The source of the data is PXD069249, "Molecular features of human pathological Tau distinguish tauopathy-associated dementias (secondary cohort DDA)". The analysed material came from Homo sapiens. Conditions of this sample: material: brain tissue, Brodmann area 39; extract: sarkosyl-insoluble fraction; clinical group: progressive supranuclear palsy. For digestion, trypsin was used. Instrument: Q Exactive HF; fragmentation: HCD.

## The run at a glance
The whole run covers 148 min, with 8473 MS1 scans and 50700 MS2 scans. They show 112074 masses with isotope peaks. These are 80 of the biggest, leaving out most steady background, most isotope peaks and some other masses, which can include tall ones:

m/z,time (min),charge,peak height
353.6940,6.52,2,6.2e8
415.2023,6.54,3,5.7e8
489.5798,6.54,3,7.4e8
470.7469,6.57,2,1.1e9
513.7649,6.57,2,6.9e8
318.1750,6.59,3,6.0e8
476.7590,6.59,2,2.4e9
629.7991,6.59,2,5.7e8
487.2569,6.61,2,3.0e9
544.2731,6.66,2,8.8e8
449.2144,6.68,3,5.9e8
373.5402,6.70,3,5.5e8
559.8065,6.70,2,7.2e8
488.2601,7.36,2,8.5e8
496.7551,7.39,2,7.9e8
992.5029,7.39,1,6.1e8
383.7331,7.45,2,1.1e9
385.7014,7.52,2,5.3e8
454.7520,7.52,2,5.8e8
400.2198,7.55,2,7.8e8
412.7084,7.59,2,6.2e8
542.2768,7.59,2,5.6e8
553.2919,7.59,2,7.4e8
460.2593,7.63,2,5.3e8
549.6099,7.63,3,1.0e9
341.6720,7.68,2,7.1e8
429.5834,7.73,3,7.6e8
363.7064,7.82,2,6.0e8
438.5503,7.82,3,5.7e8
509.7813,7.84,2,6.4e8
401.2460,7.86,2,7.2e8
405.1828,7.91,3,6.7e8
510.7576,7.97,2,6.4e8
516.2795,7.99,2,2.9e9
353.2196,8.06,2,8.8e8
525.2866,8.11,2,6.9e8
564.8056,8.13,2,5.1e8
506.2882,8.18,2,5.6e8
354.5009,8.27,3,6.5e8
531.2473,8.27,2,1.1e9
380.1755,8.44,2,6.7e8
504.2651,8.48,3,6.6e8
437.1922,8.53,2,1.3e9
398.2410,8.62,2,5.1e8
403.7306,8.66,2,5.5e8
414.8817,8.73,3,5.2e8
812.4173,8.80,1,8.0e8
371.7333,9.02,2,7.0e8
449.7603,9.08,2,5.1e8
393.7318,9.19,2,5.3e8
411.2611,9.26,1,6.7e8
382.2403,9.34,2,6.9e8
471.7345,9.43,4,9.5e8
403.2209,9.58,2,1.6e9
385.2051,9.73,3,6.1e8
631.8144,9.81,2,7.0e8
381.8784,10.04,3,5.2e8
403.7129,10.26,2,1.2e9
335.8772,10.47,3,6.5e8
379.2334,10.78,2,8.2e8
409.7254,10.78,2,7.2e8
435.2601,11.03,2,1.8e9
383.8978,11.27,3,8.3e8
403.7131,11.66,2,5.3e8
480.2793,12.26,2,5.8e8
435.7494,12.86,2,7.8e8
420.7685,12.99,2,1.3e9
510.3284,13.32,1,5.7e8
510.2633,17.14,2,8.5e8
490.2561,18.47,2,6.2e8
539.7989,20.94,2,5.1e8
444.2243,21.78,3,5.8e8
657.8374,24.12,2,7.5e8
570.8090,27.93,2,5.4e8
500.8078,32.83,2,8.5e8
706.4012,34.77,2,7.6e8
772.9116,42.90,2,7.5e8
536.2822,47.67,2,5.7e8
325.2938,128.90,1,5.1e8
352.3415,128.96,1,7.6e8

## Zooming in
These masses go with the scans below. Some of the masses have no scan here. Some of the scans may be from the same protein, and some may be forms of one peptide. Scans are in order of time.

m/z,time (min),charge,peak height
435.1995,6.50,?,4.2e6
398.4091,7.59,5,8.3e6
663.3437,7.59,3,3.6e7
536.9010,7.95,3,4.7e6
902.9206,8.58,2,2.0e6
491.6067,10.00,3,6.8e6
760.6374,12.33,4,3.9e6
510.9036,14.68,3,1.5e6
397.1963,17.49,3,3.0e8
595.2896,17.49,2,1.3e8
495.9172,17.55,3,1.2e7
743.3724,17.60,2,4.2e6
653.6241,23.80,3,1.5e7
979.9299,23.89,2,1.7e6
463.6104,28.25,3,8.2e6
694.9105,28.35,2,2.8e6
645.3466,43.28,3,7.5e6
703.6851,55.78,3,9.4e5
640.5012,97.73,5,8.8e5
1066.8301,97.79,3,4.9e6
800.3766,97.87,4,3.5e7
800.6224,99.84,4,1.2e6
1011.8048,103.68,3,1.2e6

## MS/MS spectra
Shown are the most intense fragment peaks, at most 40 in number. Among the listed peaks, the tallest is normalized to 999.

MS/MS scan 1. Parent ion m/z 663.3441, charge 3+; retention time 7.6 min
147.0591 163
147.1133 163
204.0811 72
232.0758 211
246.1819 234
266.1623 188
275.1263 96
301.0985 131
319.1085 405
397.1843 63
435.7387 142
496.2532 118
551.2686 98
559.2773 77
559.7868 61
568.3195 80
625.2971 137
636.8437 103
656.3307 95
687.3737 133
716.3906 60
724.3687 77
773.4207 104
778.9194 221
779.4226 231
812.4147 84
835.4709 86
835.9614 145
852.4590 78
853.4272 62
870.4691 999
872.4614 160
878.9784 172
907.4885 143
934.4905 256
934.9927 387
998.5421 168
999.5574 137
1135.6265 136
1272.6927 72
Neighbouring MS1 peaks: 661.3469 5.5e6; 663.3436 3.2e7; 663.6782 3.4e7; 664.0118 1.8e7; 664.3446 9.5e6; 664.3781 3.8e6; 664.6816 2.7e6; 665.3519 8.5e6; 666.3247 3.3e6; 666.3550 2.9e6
Explained peaks:
mz,ion
147.1133,y1 +K
246.1819,y2 +V
716.3906,y7
773.4207,y8 +G
870.4691,y9 +P
435.7387,y9++
1135.6265,y11 +HK
568.3195,y11++
1272.6927,y12 +H
636.8437,y12++
778.9194,y15++ +GNI
835.4709,y16++ +L
878.9784,y17++ +S
907.4885,y18++ +G
232.0758,b2 +C(pam)G
319.1085,b3 +S
559.7868,b10++
852.4590,y9-H2O
301.0985,b3-H2O
551.2686,b10-NH3++
656.3307,b13-H2O++
147.0591,a1
204.0811,a2
266.1623,internal HK
275.1263,internal HH
397.1843,internal PGGGQ
496.2532,internal PGGGQV
779.4226,y15++ iso1
Best match: C(pam)GSLGNIHHKPGGGQVEVK
ID confidence: 0.99
From: Microtubule-associated protein tau (MAPT, P10636)

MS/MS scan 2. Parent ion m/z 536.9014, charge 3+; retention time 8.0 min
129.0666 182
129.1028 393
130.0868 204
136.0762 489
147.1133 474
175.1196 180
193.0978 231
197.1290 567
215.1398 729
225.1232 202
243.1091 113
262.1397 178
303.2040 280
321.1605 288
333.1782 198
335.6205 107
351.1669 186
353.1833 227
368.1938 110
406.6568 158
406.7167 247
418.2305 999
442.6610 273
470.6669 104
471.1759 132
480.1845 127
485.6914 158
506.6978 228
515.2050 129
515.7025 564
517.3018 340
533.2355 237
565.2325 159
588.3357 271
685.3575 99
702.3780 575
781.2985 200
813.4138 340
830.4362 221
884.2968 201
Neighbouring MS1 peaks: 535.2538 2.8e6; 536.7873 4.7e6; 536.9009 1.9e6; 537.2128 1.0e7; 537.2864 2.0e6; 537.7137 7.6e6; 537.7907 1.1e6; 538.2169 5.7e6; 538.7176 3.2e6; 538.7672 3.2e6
Explained peaks:
mz,ion
147.1133,y1 +K
321.1605,y2 +C(pam)
565.2325,y4 +DE
781.2985,y6 +SE
129.1028,y1-H2O
130.0868,y1-NH3
136.0762,Y immonium
Best match: IIHEDGYSEDEC(pam)K
ID confidence: 0.90
From: Guanine nucleotide-binding protein G(i) subunit alpha-3 (GNAI3, P08754)

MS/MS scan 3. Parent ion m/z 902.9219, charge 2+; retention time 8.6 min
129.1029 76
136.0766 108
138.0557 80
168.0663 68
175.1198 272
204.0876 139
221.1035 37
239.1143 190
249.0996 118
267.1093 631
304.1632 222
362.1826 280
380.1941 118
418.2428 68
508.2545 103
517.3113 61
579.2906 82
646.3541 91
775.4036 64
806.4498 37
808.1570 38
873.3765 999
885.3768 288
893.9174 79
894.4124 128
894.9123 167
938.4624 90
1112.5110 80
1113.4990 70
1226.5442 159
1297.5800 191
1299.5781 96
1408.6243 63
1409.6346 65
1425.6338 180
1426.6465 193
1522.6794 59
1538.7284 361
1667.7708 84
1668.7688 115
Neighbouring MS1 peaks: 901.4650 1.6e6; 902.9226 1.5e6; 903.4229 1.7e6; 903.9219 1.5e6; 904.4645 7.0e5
Explained peaks:
mz,ion
175.1198,y1 +R
418.2428,y3 +KD
517.3113,y4 +V
646.3541,y5 +E
775.4036,y6 +E
938.4624,y7 +Y
1112.5110,y8 +C(pam)
1226.5442,y9 +N
1297.5800,y10 +A
1425.6338,y11 +Q
1538.7284,y12 +L
1667.7708,y13 +E
267.1093,b2 +HE
380.1941,b3 +L
508.2545,b4 +Q
579.2906,b5 +A
1408.6243,y11-NH3
249.0996,b2-H2O
362.1826,b3-H2O
239.1143,a2
893.9174,parent-H2O++
894.4124,parent-NH3++
136.0766,Y immonium
894.9123,parent-NH3++ iso1
1409.6346,y11-NH3 iso1
1426.6465,y11 iso1
1668.7688,y13 iso1
Best match: HELQANC(pam)YEEVKDR
ID confidence: 0.99
From: Cofilin-1 (CFL1, P23528)

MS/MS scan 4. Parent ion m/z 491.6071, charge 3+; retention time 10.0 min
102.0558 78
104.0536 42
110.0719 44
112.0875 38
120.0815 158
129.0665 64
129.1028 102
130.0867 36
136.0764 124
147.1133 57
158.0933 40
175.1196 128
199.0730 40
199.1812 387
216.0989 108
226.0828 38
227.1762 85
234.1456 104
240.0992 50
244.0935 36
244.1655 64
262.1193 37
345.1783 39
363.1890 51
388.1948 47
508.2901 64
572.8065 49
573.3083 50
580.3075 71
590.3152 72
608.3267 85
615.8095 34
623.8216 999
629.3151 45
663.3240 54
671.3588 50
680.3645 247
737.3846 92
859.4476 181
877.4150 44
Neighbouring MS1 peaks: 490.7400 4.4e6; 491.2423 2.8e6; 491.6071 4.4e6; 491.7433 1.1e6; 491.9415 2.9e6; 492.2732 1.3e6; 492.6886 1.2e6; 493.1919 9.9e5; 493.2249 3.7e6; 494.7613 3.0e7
Explained peaks:
mz,ion
175.1196,y1 +R
663.3240,y6
859.4476,y8 +PV
580.3075,y11++ +GSR
623.8216,y12++ +S
680.3645,y13++ +L
227.1762,b2 +LL
158.0933,y1-NH3
671.3588,y13-H2O++
199.1812,a2
129.0665,internal AG
345.1783,internal LSGS
388.1948,internal SGSR
104.0536,M immonium
112.0875,R-NH3 immonium
Best match: LLSGSRPVTQAGMR
ID confidence: 0.90
From: Isoform 1 of Complement decay-accelerating factor (CD55, P08174-2)

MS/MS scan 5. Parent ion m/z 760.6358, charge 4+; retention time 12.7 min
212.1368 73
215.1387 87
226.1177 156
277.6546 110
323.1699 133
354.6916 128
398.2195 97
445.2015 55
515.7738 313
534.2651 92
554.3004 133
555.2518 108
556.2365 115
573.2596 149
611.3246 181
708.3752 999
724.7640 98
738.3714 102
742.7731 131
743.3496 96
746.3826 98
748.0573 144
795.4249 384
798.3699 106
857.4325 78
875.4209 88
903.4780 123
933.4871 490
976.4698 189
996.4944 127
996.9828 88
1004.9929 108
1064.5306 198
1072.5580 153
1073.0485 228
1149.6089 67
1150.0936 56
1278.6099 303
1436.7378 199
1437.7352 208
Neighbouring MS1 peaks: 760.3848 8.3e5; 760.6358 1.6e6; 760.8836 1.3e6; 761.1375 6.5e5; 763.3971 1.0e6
Explained peaks:
mz,ion
554.3004,y5
277.6546,y5++
611.3246,y6 +G
708.3752,y7 +P
354.6916,y7++
933.4871,y9 +PQ
515.7738,y10++ +P
1072.5580,y21++
445.2015,b4
573.2596,b5 +Q
798.3699,b8 +PAG
738.3714,b14++
1004.9929,b20++
555.2518,b5-H2O
556.2365,b5-NH3
996.4944,b20-NH3++
226.1177,internal QP
323.1699,internal PPQ
534.2651,internal PPPQGG
Best match: QTSQQPAGPPAQQRPPPQGGPPQPGPGPQR at M+1
ID confidence: 0.70
Lower-ranked matches: QTSQQPAGPPAQQRPPPQ(deam)GGPPQPGPGPQR (0.10)
From: Synapsin-1 (SYN1, P17600)

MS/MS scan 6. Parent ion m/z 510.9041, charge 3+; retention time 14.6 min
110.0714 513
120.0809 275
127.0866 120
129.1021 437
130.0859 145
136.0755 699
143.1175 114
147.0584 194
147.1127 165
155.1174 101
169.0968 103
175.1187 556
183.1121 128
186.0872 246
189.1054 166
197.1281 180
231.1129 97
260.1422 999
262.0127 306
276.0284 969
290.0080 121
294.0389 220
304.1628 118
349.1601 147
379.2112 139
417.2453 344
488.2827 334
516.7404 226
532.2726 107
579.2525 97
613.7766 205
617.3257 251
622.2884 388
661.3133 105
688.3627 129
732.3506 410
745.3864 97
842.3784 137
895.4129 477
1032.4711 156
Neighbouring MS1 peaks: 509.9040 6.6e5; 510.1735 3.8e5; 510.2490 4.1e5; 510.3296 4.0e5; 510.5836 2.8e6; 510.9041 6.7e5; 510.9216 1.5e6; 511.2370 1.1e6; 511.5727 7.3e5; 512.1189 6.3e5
Explained peaks:
mz,ion
175.1187,y1 +R
304.1628,y2 +E
417.2453,y3 +L
532.2726,y4 +D
661.3133,y5 +E
732.3506,y6 +A
895.4129,y7 +Y
1032.4711,y8 +H
516.7404,y8++
622.2884,y10++ +PN
613.7766,y10-NH3++
147.0584,a1
260.1422,a2
349.1601,internal PNH
110.0714,H immonium
136.0755,Y immonium
Best match: C(pam)IPNHYAEDLER
ID confidence: 0.99
From: Hypoxanthine-guanine phosphoribosyltransferase (HPRT1, P00492)

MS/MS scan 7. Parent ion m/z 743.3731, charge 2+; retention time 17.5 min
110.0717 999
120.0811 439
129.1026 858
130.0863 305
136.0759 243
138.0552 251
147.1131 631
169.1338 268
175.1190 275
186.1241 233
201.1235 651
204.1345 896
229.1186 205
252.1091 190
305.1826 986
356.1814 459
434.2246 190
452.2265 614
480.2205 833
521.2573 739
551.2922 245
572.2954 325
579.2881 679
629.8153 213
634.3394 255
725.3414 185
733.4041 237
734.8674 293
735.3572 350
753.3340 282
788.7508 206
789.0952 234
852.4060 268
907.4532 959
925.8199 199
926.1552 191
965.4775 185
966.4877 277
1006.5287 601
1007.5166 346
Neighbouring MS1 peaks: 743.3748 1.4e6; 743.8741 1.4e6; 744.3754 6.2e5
Explained peaks:
mz,ion
147.1131,y1 +K
204.1345,y2 +G
305.1826,y3 +T
434.2246,y4 +E
521.2573,y5 +S
634.3394,y6 +I
733.4041,y7 +V
907.4532,y8 +C(pam)
1006.5287,y9 +V
572.2954,y10++ +H
229.1186,b2 +DL
480.2205,b4 +NH
579.2881,b5 +V
753.3340,b6 +C(pam)
852.4060,b7 +V
129.1026,y1-H2O
130.0863,y1-NH3
186.1241,y2-H2O
201.1235,a2
452.2265,a4
551.2922,a5
725.3414,a6
252.1091,internal NH
110.0717,H immonium
Best match: DLNHVC(pam)VISETGK
ID confidence: 0.99
From: Hypoxanthine-guanine phosphoribosyltransferase (HPRT1, P00492)

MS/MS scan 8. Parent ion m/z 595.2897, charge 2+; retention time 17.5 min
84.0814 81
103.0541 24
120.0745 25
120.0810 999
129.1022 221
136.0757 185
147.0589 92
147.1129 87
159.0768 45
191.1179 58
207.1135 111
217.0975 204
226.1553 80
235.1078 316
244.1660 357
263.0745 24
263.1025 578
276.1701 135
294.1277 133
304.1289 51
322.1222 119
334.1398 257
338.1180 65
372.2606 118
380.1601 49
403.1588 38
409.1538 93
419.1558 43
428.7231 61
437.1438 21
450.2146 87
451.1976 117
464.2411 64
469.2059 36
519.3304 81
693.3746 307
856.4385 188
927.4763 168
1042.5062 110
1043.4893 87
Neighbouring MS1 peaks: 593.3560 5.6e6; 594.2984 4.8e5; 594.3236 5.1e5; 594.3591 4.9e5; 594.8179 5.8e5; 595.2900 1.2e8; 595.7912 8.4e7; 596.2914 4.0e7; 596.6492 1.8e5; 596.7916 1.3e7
Explained peaks:
mz,ion
147.1129,y1 +K
244.1660,y2 +P
372.2606,y3 +K
519.3304,y4 +F
693.3746,y5 +C(pam)
856.4385,y6 +Y
428.7231,y6++
927.4763,y7 +A
464.2411,y7++
1042.5062,y8 +D
263.1025,b2 +FD
334.1398,b3 +A
129.1022,y1-H2O
226.1553,y2-H2O
235.1078,a2
276.1701,internal FK
294.1277,internal C(pam)F-CO
322.1222,internal C(pam)F
338.1180,internal YC(pam)
409.1538,internal AYC(pam)
450.2146,internal C(pam)FK
84.0814,K-NH3 immonium
120.0810,F immonium
136.0757,Y immonium
Best match: FDAYC(pam)FKPK
ID confidence: 0.99
From: Versican core protein (VCAN, P13611)

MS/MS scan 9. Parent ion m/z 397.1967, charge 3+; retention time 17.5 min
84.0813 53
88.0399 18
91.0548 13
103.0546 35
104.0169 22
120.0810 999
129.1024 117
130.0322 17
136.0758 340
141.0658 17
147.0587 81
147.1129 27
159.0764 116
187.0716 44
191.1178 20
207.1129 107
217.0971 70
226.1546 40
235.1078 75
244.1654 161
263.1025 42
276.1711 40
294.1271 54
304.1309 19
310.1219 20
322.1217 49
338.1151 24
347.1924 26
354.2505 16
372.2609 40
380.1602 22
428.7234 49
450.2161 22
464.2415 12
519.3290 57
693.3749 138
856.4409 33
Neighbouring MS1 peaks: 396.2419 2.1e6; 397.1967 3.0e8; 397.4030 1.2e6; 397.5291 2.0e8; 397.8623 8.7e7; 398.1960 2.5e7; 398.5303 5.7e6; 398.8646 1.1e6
The same neutral mass as scan 8, in a different charge state and at about the same time. Shared peaks include scan 8's y1, y2, y3, y4, y5, y6, y6++ and y7++.
Explained peaks:
mz,ion
147.1129,y1 +K
244.1654,y2 +P
372.2609,y3 +K
519.3290,y4 +F
693.3749,y5 +C(pam)
347.1924,y5++
856.4409,y6 +Y
428.7234,y6++
464.2415,y7++ +A
263.1025,b2 +FD
129.1024,y1-H2O
226.1546,y2-H2O
354.2505,y3-H2O
235.1078,a2
159.0764,internal DA-CO
187.0716,internal DA
276.1711,internal FK
294.1271,internal C(pam)F-CO
310.1219,internal YC(pam)-CO
322.1217,internal C(pam)F
338.1151,internal YC(pam)
450.2161,internal C(pam)FK
84.0813,K-NH3 immonium
88.0399,D immonium
120.0810,F immonium
136.0758,Y immonium
Best match: FDAYC(pam)FKPK
ID confidence: 0.99
From: Versican core protein (VCAN, P13611)

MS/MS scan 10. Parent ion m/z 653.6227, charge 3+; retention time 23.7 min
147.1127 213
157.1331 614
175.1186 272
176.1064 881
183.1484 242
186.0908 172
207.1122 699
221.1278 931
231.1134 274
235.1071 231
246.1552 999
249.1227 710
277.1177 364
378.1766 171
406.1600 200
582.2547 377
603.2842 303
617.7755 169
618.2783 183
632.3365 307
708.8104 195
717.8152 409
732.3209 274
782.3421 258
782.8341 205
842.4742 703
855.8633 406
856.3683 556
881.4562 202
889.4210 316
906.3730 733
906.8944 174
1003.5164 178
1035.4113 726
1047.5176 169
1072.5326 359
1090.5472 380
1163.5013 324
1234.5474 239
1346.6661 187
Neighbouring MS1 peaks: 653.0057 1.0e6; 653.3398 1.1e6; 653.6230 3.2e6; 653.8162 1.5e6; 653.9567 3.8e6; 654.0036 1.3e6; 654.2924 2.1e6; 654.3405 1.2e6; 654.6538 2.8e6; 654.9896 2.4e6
Explained peaks:
mz,ion
175.1186,y1 +R
246.1552,y2 +A
603.2842,y5 +NQD
732.3209,y6 +E
906.3730,y7 +C(pam)
1035.4113,y8 +E
1163.5013,y9 +K
582.2547,y9++
1234.5474,y10 +A
617.7755,y10++
717.8152,y12++ +EA
782.3421,y13++ +E
855.8633,y14++ +F
249.1227,b2 +FT
708.8104,y12-H2O++
231.1134,b2-H2O
378.1766,b3-H2O
221.1278,a2
277.1177,internal FE
406.1600,internal FEE
618.2783,y10++ iso1
856.3683,y14++ iso1
Best match: FTFEEAAKEC(pam)ENQDAR
ID confidence: 0.99
From: Versican core protein (VCAN, P13611)

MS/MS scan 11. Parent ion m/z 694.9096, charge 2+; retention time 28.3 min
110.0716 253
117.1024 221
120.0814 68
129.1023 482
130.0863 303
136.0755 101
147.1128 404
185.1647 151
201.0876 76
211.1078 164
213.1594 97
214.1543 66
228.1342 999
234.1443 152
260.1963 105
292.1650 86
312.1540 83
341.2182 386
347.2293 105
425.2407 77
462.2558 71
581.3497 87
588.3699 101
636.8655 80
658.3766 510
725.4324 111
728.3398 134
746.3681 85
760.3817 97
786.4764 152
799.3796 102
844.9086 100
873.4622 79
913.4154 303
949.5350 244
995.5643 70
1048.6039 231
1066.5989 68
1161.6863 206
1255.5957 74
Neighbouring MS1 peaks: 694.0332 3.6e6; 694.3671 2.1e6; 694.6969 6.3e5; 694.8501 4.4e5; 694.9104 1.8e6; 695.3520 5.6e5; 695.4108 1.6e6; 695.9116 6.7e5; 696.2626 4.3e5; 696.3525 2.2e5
Explained peaks:
mz,ion
147.1128,y1 +K
234.1443,y2 +S
347.2293,y3 +L
462.2558,y4 +D
658.3766,y6 +PV
786.4764,y7 +K
949.5350,y8 +Y
1048.6039,y9 +V
1161.6863,y10 +I
581.3497,y10++
228.1342,b2 +VQ
341.2182,b3 +I
129.1023,y1-H2O
130.0863,y1-NH3
636.8655,y11-NH3++
211.1078,b2-NH3
185.1647,internal IV-CO
213.1594,internal IV
292.1650,internal YK
312.1540,internal PVD
425.2407,internal PVDL
136.0755,Y immonium
Best match: VQIVYKPVDLSK
ID confidence: 0.99
From: Microtubule-associated protein tau (MAPT, P10636)
Likely also present: IMRPDDANVAGNVHGGTILK, charge 3, m/z 693.36; its peaks: y2 260.1963, y6 588.3699, y7 725.4324, b6 728.3398, b7 799.3796, b8 913.4154, y10 995.5643, y11 1066.5989

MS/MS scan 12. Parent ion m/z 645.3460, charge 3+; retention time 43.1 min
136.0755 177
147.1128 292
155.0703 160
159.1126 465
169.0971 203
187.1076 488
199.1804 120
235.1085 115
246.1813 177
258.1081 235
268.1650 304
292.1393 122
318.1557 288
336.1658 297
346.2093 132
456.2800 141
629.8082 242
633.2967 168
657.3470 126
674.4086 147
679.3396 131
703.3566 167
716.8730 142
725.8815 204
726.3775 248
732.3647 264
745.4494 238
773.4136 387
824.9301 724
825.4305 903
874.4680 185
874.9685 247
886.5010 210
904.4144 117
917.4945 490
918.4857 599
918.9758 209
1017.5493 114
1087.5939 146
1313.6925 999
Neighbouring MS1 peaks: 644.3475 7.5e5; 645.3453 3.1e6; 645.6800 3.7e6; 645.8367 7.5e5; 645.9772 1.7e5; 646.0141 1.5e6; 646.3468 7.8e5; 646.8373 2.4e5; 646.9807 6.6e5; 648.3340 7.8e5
Explained peaks:
mz,ion
147.1128,y1 +K
246.1813,y2 +V
674.4086,y6
745.4494,y7 +A
917.4945,y9 +GD
1087.5939,y11 +AV
1313.6925,y13 +PE
657.3470,y13++
725.8815,y14++ +H
824.9301,y16++ +PT
874.4680,y17++ +V
187.1076,b2 +VS
716.8730,y14-H2O++
169.0971,b2-H2O
268.1650,b3-H2O
159.1126,a2
318.1557,internal PTH-H2O
336.1658,internal PTH
633.2967,internal PTHPEA
726.3775,y14++ iso1
825.4305,y16++ iso1
874.9685,y17++ iso1
Best match: VSVPTHPEAVGDAS(fo)LTVVK
ID confidence: 0.55
Lower-ranked matches: VSVPTHPEAVGDASLT(fo)VVK (0.35)
From: Versican core protein (VCAN, P13611)

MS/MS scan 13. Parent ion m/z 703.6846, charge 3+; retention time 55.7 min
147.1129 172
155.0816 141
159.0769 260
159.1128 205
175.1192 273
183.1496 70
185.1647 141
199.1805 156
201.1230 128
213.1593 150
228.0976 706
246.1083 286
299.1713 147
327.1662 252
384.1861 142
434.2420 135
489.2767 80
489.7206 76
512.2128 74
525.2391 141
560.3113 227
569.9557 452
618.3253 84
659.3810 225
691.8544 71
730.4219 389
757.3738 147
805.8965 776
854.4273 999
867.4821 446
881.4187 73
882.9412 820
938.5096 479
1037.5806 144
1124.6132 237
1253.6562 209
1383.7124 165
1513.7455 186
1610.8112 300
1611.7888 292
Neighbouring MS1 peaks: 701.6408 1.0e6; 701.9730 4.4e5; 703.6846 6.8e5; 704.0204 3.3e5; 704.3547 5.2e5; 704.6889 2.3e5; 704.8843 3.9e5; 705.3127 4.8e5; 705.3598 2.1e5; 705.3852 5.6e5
Explained peaks:
mz,ion
175.1192,y1 +R
489.2767,y5
560.3113,y6 +A
659.3810,y7 +V
730.4219,y8 +A
867.4821,y9 +H
434.2420,y9++
938.5096,y10 +A
1037.5806,y11 +V
1124.6132,y12 +S
1253.6562,y13 +E
691.8544,y14++ +E
1513.7455,y15 +M
757.3738,y15++
1610.8112,y16 +P
805.8965,y16++
854.4273,y17++ +P
882.9412,y18++ +G
159.0769,b2 +SA
246.1083,b3 +S
618.3253,y13-H2O++
228.0976,b3-H2O
327.1662,b4-H2O
384.1861,b5-H2O
155.0816,internal GP
299.1713,internal AAVG
Best match: SASVGPPMEESVAHAVAAVGSR
ID confidence: 0.99
From: Multiple epidermal growth factor-like domains protein 8 (MEGF8, Q7Z7M0)

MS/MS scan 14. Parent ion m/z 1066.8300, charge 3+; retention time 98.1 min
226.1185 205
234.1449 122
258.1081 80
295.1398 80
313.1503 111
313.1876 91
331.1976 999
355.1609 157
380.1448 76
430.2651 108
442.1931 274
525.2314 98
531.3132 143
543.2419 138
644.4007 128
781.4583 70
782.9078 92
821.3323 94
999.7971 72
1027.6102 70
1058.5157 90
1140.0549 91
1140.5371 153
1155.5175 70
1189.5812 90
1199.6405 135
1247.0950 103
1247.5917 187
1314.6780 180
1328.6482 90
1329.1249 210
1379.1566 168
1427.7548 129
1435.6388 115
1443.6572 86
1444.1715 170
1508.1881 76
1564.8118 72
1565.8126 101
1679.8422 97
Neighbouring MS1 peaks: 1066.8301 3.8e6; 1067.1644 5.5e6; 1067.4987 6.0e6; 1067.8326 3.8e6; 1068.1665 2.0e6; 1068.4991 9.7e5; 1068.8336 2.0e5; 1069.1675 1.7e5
Explained peaks:
mz,ion
234.1449,y2 +SK
331.1976,y3 +P
430.2651,y4 +V
531.3132,y5 +T
644.4007,y6 +L
781.4583,y7 +H
1027.6102,y9 +VF
1199.6405,y11 +GD
1314.6780,y12 +D
1427.7548,y13 +L
1564.8118,y14 +H
782.9078,y14++
1679.8422,y15 +D
1058.5157,y18++ +C(pam)YV
1140.0549,y19++ +Y
1189.5812,y20++ +V
1247.0950,y21++ +D
1379.1566,y23++ +TY
1443.6572,y24++ +E
313.1503,b3 +SPQ
442.1931,b4 +E
543.2419,b5 +T
821.3323,b7 +YD
313.1876,y3-H2O
295.1398,b3-H2O
525.2314,b5-H2O
226.1185,internal PQ
258.1081,internal QE
355.1609,internal PQE
380.1448,internal TYD
1247.5917,y21++ iso1
1565.8126,y14 iso1
Best match: SPQETYDVYC(pam)YVDHLDGDVFHLTVPSK
ID confidence: 0.99
From: Versican core protein (VCAN, P13611)

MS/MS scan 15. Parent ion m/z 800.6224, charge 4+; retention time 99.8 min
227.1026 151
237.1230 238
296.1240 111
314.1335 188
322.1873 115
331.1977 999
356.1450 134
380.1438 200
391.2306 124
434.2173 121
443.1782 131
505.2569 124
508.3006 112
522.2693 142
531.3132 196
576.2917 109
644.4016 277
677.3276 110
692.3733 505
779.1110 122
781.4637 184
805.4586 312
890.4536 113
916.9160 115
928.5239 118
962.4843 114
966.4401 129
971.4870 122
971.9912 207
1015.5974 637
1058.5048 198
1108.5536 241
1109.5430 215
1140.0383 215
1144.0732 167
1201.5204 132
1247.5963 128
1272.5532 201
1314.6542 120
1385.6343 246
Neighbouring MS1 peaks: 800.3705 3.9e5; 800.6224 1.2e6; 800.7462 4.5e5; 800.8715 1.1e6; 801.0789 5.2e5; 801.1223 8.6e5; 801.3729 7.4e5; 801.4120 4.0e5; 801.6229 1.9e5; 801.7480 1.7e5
Relative to scan 14, the neutral mass is about 0.99 Da heavier. The peaks in common include that scan's y3, y5, y6, y7, y12, y18++ and y19++. Moved by the same mass: that scan's b3 to 314.1335, b4 to 443.1782.
Explained peaks:
mz,ion
331.1977,y3 +PSK
531.3132,y5 +TV
644.4016,y6 +L
781.4637,y7 +H
391.2306,y7++
928.5239,y8 +F
1314.6542,y12
522.2693,y14+++ +HL
971.4870,y17++ +YVD
1058.5048,y18++ +C(pam)
1140.0383,y19++ +Y
314.1335,b3 +SPQ(deam)
443.1782,b4 +E
962.4843,y17-H2O++
296.1240,b3-H2O
356.1450,internal PQ(deam)E
380.1438,internal TYD
971.9912,y17++ iso1
Best match: SPQ(deam)ETYDVYC(pam)YVDHLDGDVFHLTVPSK
ID confidence: 0.80
Lower-ranked matches: SPQETYDVYC(pam)YVDHLDGDVFHLTVPSK at M+1 (0.05)
From: Versican core protein (VCAN, P13611)

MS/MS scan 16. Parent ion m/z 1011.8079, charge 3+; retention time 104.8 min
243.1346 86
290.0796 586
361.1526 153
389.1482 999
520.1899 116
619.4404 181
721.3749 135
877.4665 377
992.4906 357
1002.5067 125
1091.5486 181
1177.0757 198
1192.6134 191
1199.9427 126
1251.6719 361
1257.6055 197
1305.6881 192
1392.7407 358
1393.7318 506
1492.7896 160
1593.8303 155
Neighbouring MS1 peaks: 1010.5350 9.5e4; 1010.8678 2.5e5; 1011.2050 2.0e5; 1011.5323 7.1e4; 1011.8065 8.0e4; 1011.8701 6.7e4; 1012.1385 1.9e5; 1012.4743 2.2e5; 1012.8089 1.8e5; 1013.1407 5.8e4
Explained peaks:
mz,ion
721.3749,y5
877.4665,y7 +GV
992.4906,y8 +D
1192.6134,y10 +TV
1305.6881,y11 +L
1257.6055,y22++
290.0796,b2 +C(pam)D
389.1482,b3 +V
520.1899,b4 +M
361.1526,a3
243.1346,internal IE
Best match: C(pam)DVMYGIEDTQDTVSLTVDGVVFHYR
ID confidence: 0.90
From: Versican core protein (VCAN, P13611)

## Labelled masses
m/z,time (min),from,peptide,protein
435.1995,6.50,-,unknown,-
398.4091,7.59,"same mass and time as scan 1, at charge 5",C(pam)GSLGNIHHKPGGGQVEVK,MAPT
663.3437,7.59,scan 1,C(pam)GSLGNIHHKPGGGQVEVK,MAPT
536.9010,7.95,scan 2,IIHEDGYSEDEC(pam)K,GNAI3
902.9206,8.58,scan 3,HELQANC(pam)YEEVKDR,CFL1
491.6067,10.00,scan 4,LLSGSRPVTQAGMR,CD55
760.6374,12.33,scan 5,QTSQQPAGPPAQQRPPPQGGPPQPGPGPQR at M+1 (uncertain),SYN1
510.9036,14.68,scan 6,C(pam)IPNHYAEDLER,HPRT1
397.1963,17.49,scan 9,FDAYC(pam)FKPK,VCAN
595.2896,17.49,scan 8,FDAYC(pam)FKPK,VCAN
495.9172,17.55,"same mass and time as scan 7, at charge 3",DLNHVC(pam)VISETGK,HPRT1
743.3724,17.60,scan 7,DLNHVC(pam)VISETGK,HPRT1
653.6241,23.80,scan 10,FTFEEAAKEC(pam)ENQDAR,VCAN
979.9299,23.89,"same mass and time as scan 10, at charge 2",FTFEEAAKEC(pam)ENQDAR,VCAN
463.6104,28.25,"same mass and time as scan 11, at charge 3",VQIVYKPVDLSK,MAPT
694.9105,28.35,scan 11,VQIVYKPVDLSK,MAPT
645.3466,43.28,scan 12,VSVPTHPEAVGDAS(fo)LTVVK (site uncertain),VCAN
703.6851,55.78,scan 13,SASVGPPMEESVAHAVAAVGSR,MEGF8
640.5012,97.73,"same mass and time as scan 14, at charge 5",SPQETYDVYC(pam)YVDHLDGDVFHLTVPSK,VCAN
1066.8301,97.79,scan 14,SPQETYDVYC(pam)YVDHLDGDVFHLTVPSK,VCAN
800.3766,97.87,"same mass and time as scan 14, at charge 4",SPQETYDVYC(pam)YVDHLDGDVFHLTVPSK,VCAN
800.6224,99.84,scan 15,SPQ(deam)ETYDVYC(pam)YVDHLDGDVFHLTVPSK (uncertain),VCAN
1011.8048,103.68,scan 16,C(pam)DVMYGIEDTQDTVSLTVDGVVFHYR,VCAN

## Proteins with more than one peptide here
- Scans 1 and 11: 2 peptides of Microtubule-associated protein tau (MAPT, P10636). These scans cover residues 623-634 and 639-657 of its 758 residues.
- Scans 6 and 7: 2 peptides of Hypoxanthine-guanine phosphoribosyltransferase (HPRT1, P00492). These scans cover residues 23-34 and 201-213 of its 218 residues.
- Scans 8, 9, 10, 12, 14, 15 and 16: 5 peptides of Versican core protein (VCAN, P13611). These scans cover residues 101-119, 130-155, 234-276 and 341-349 of its 3396 residues.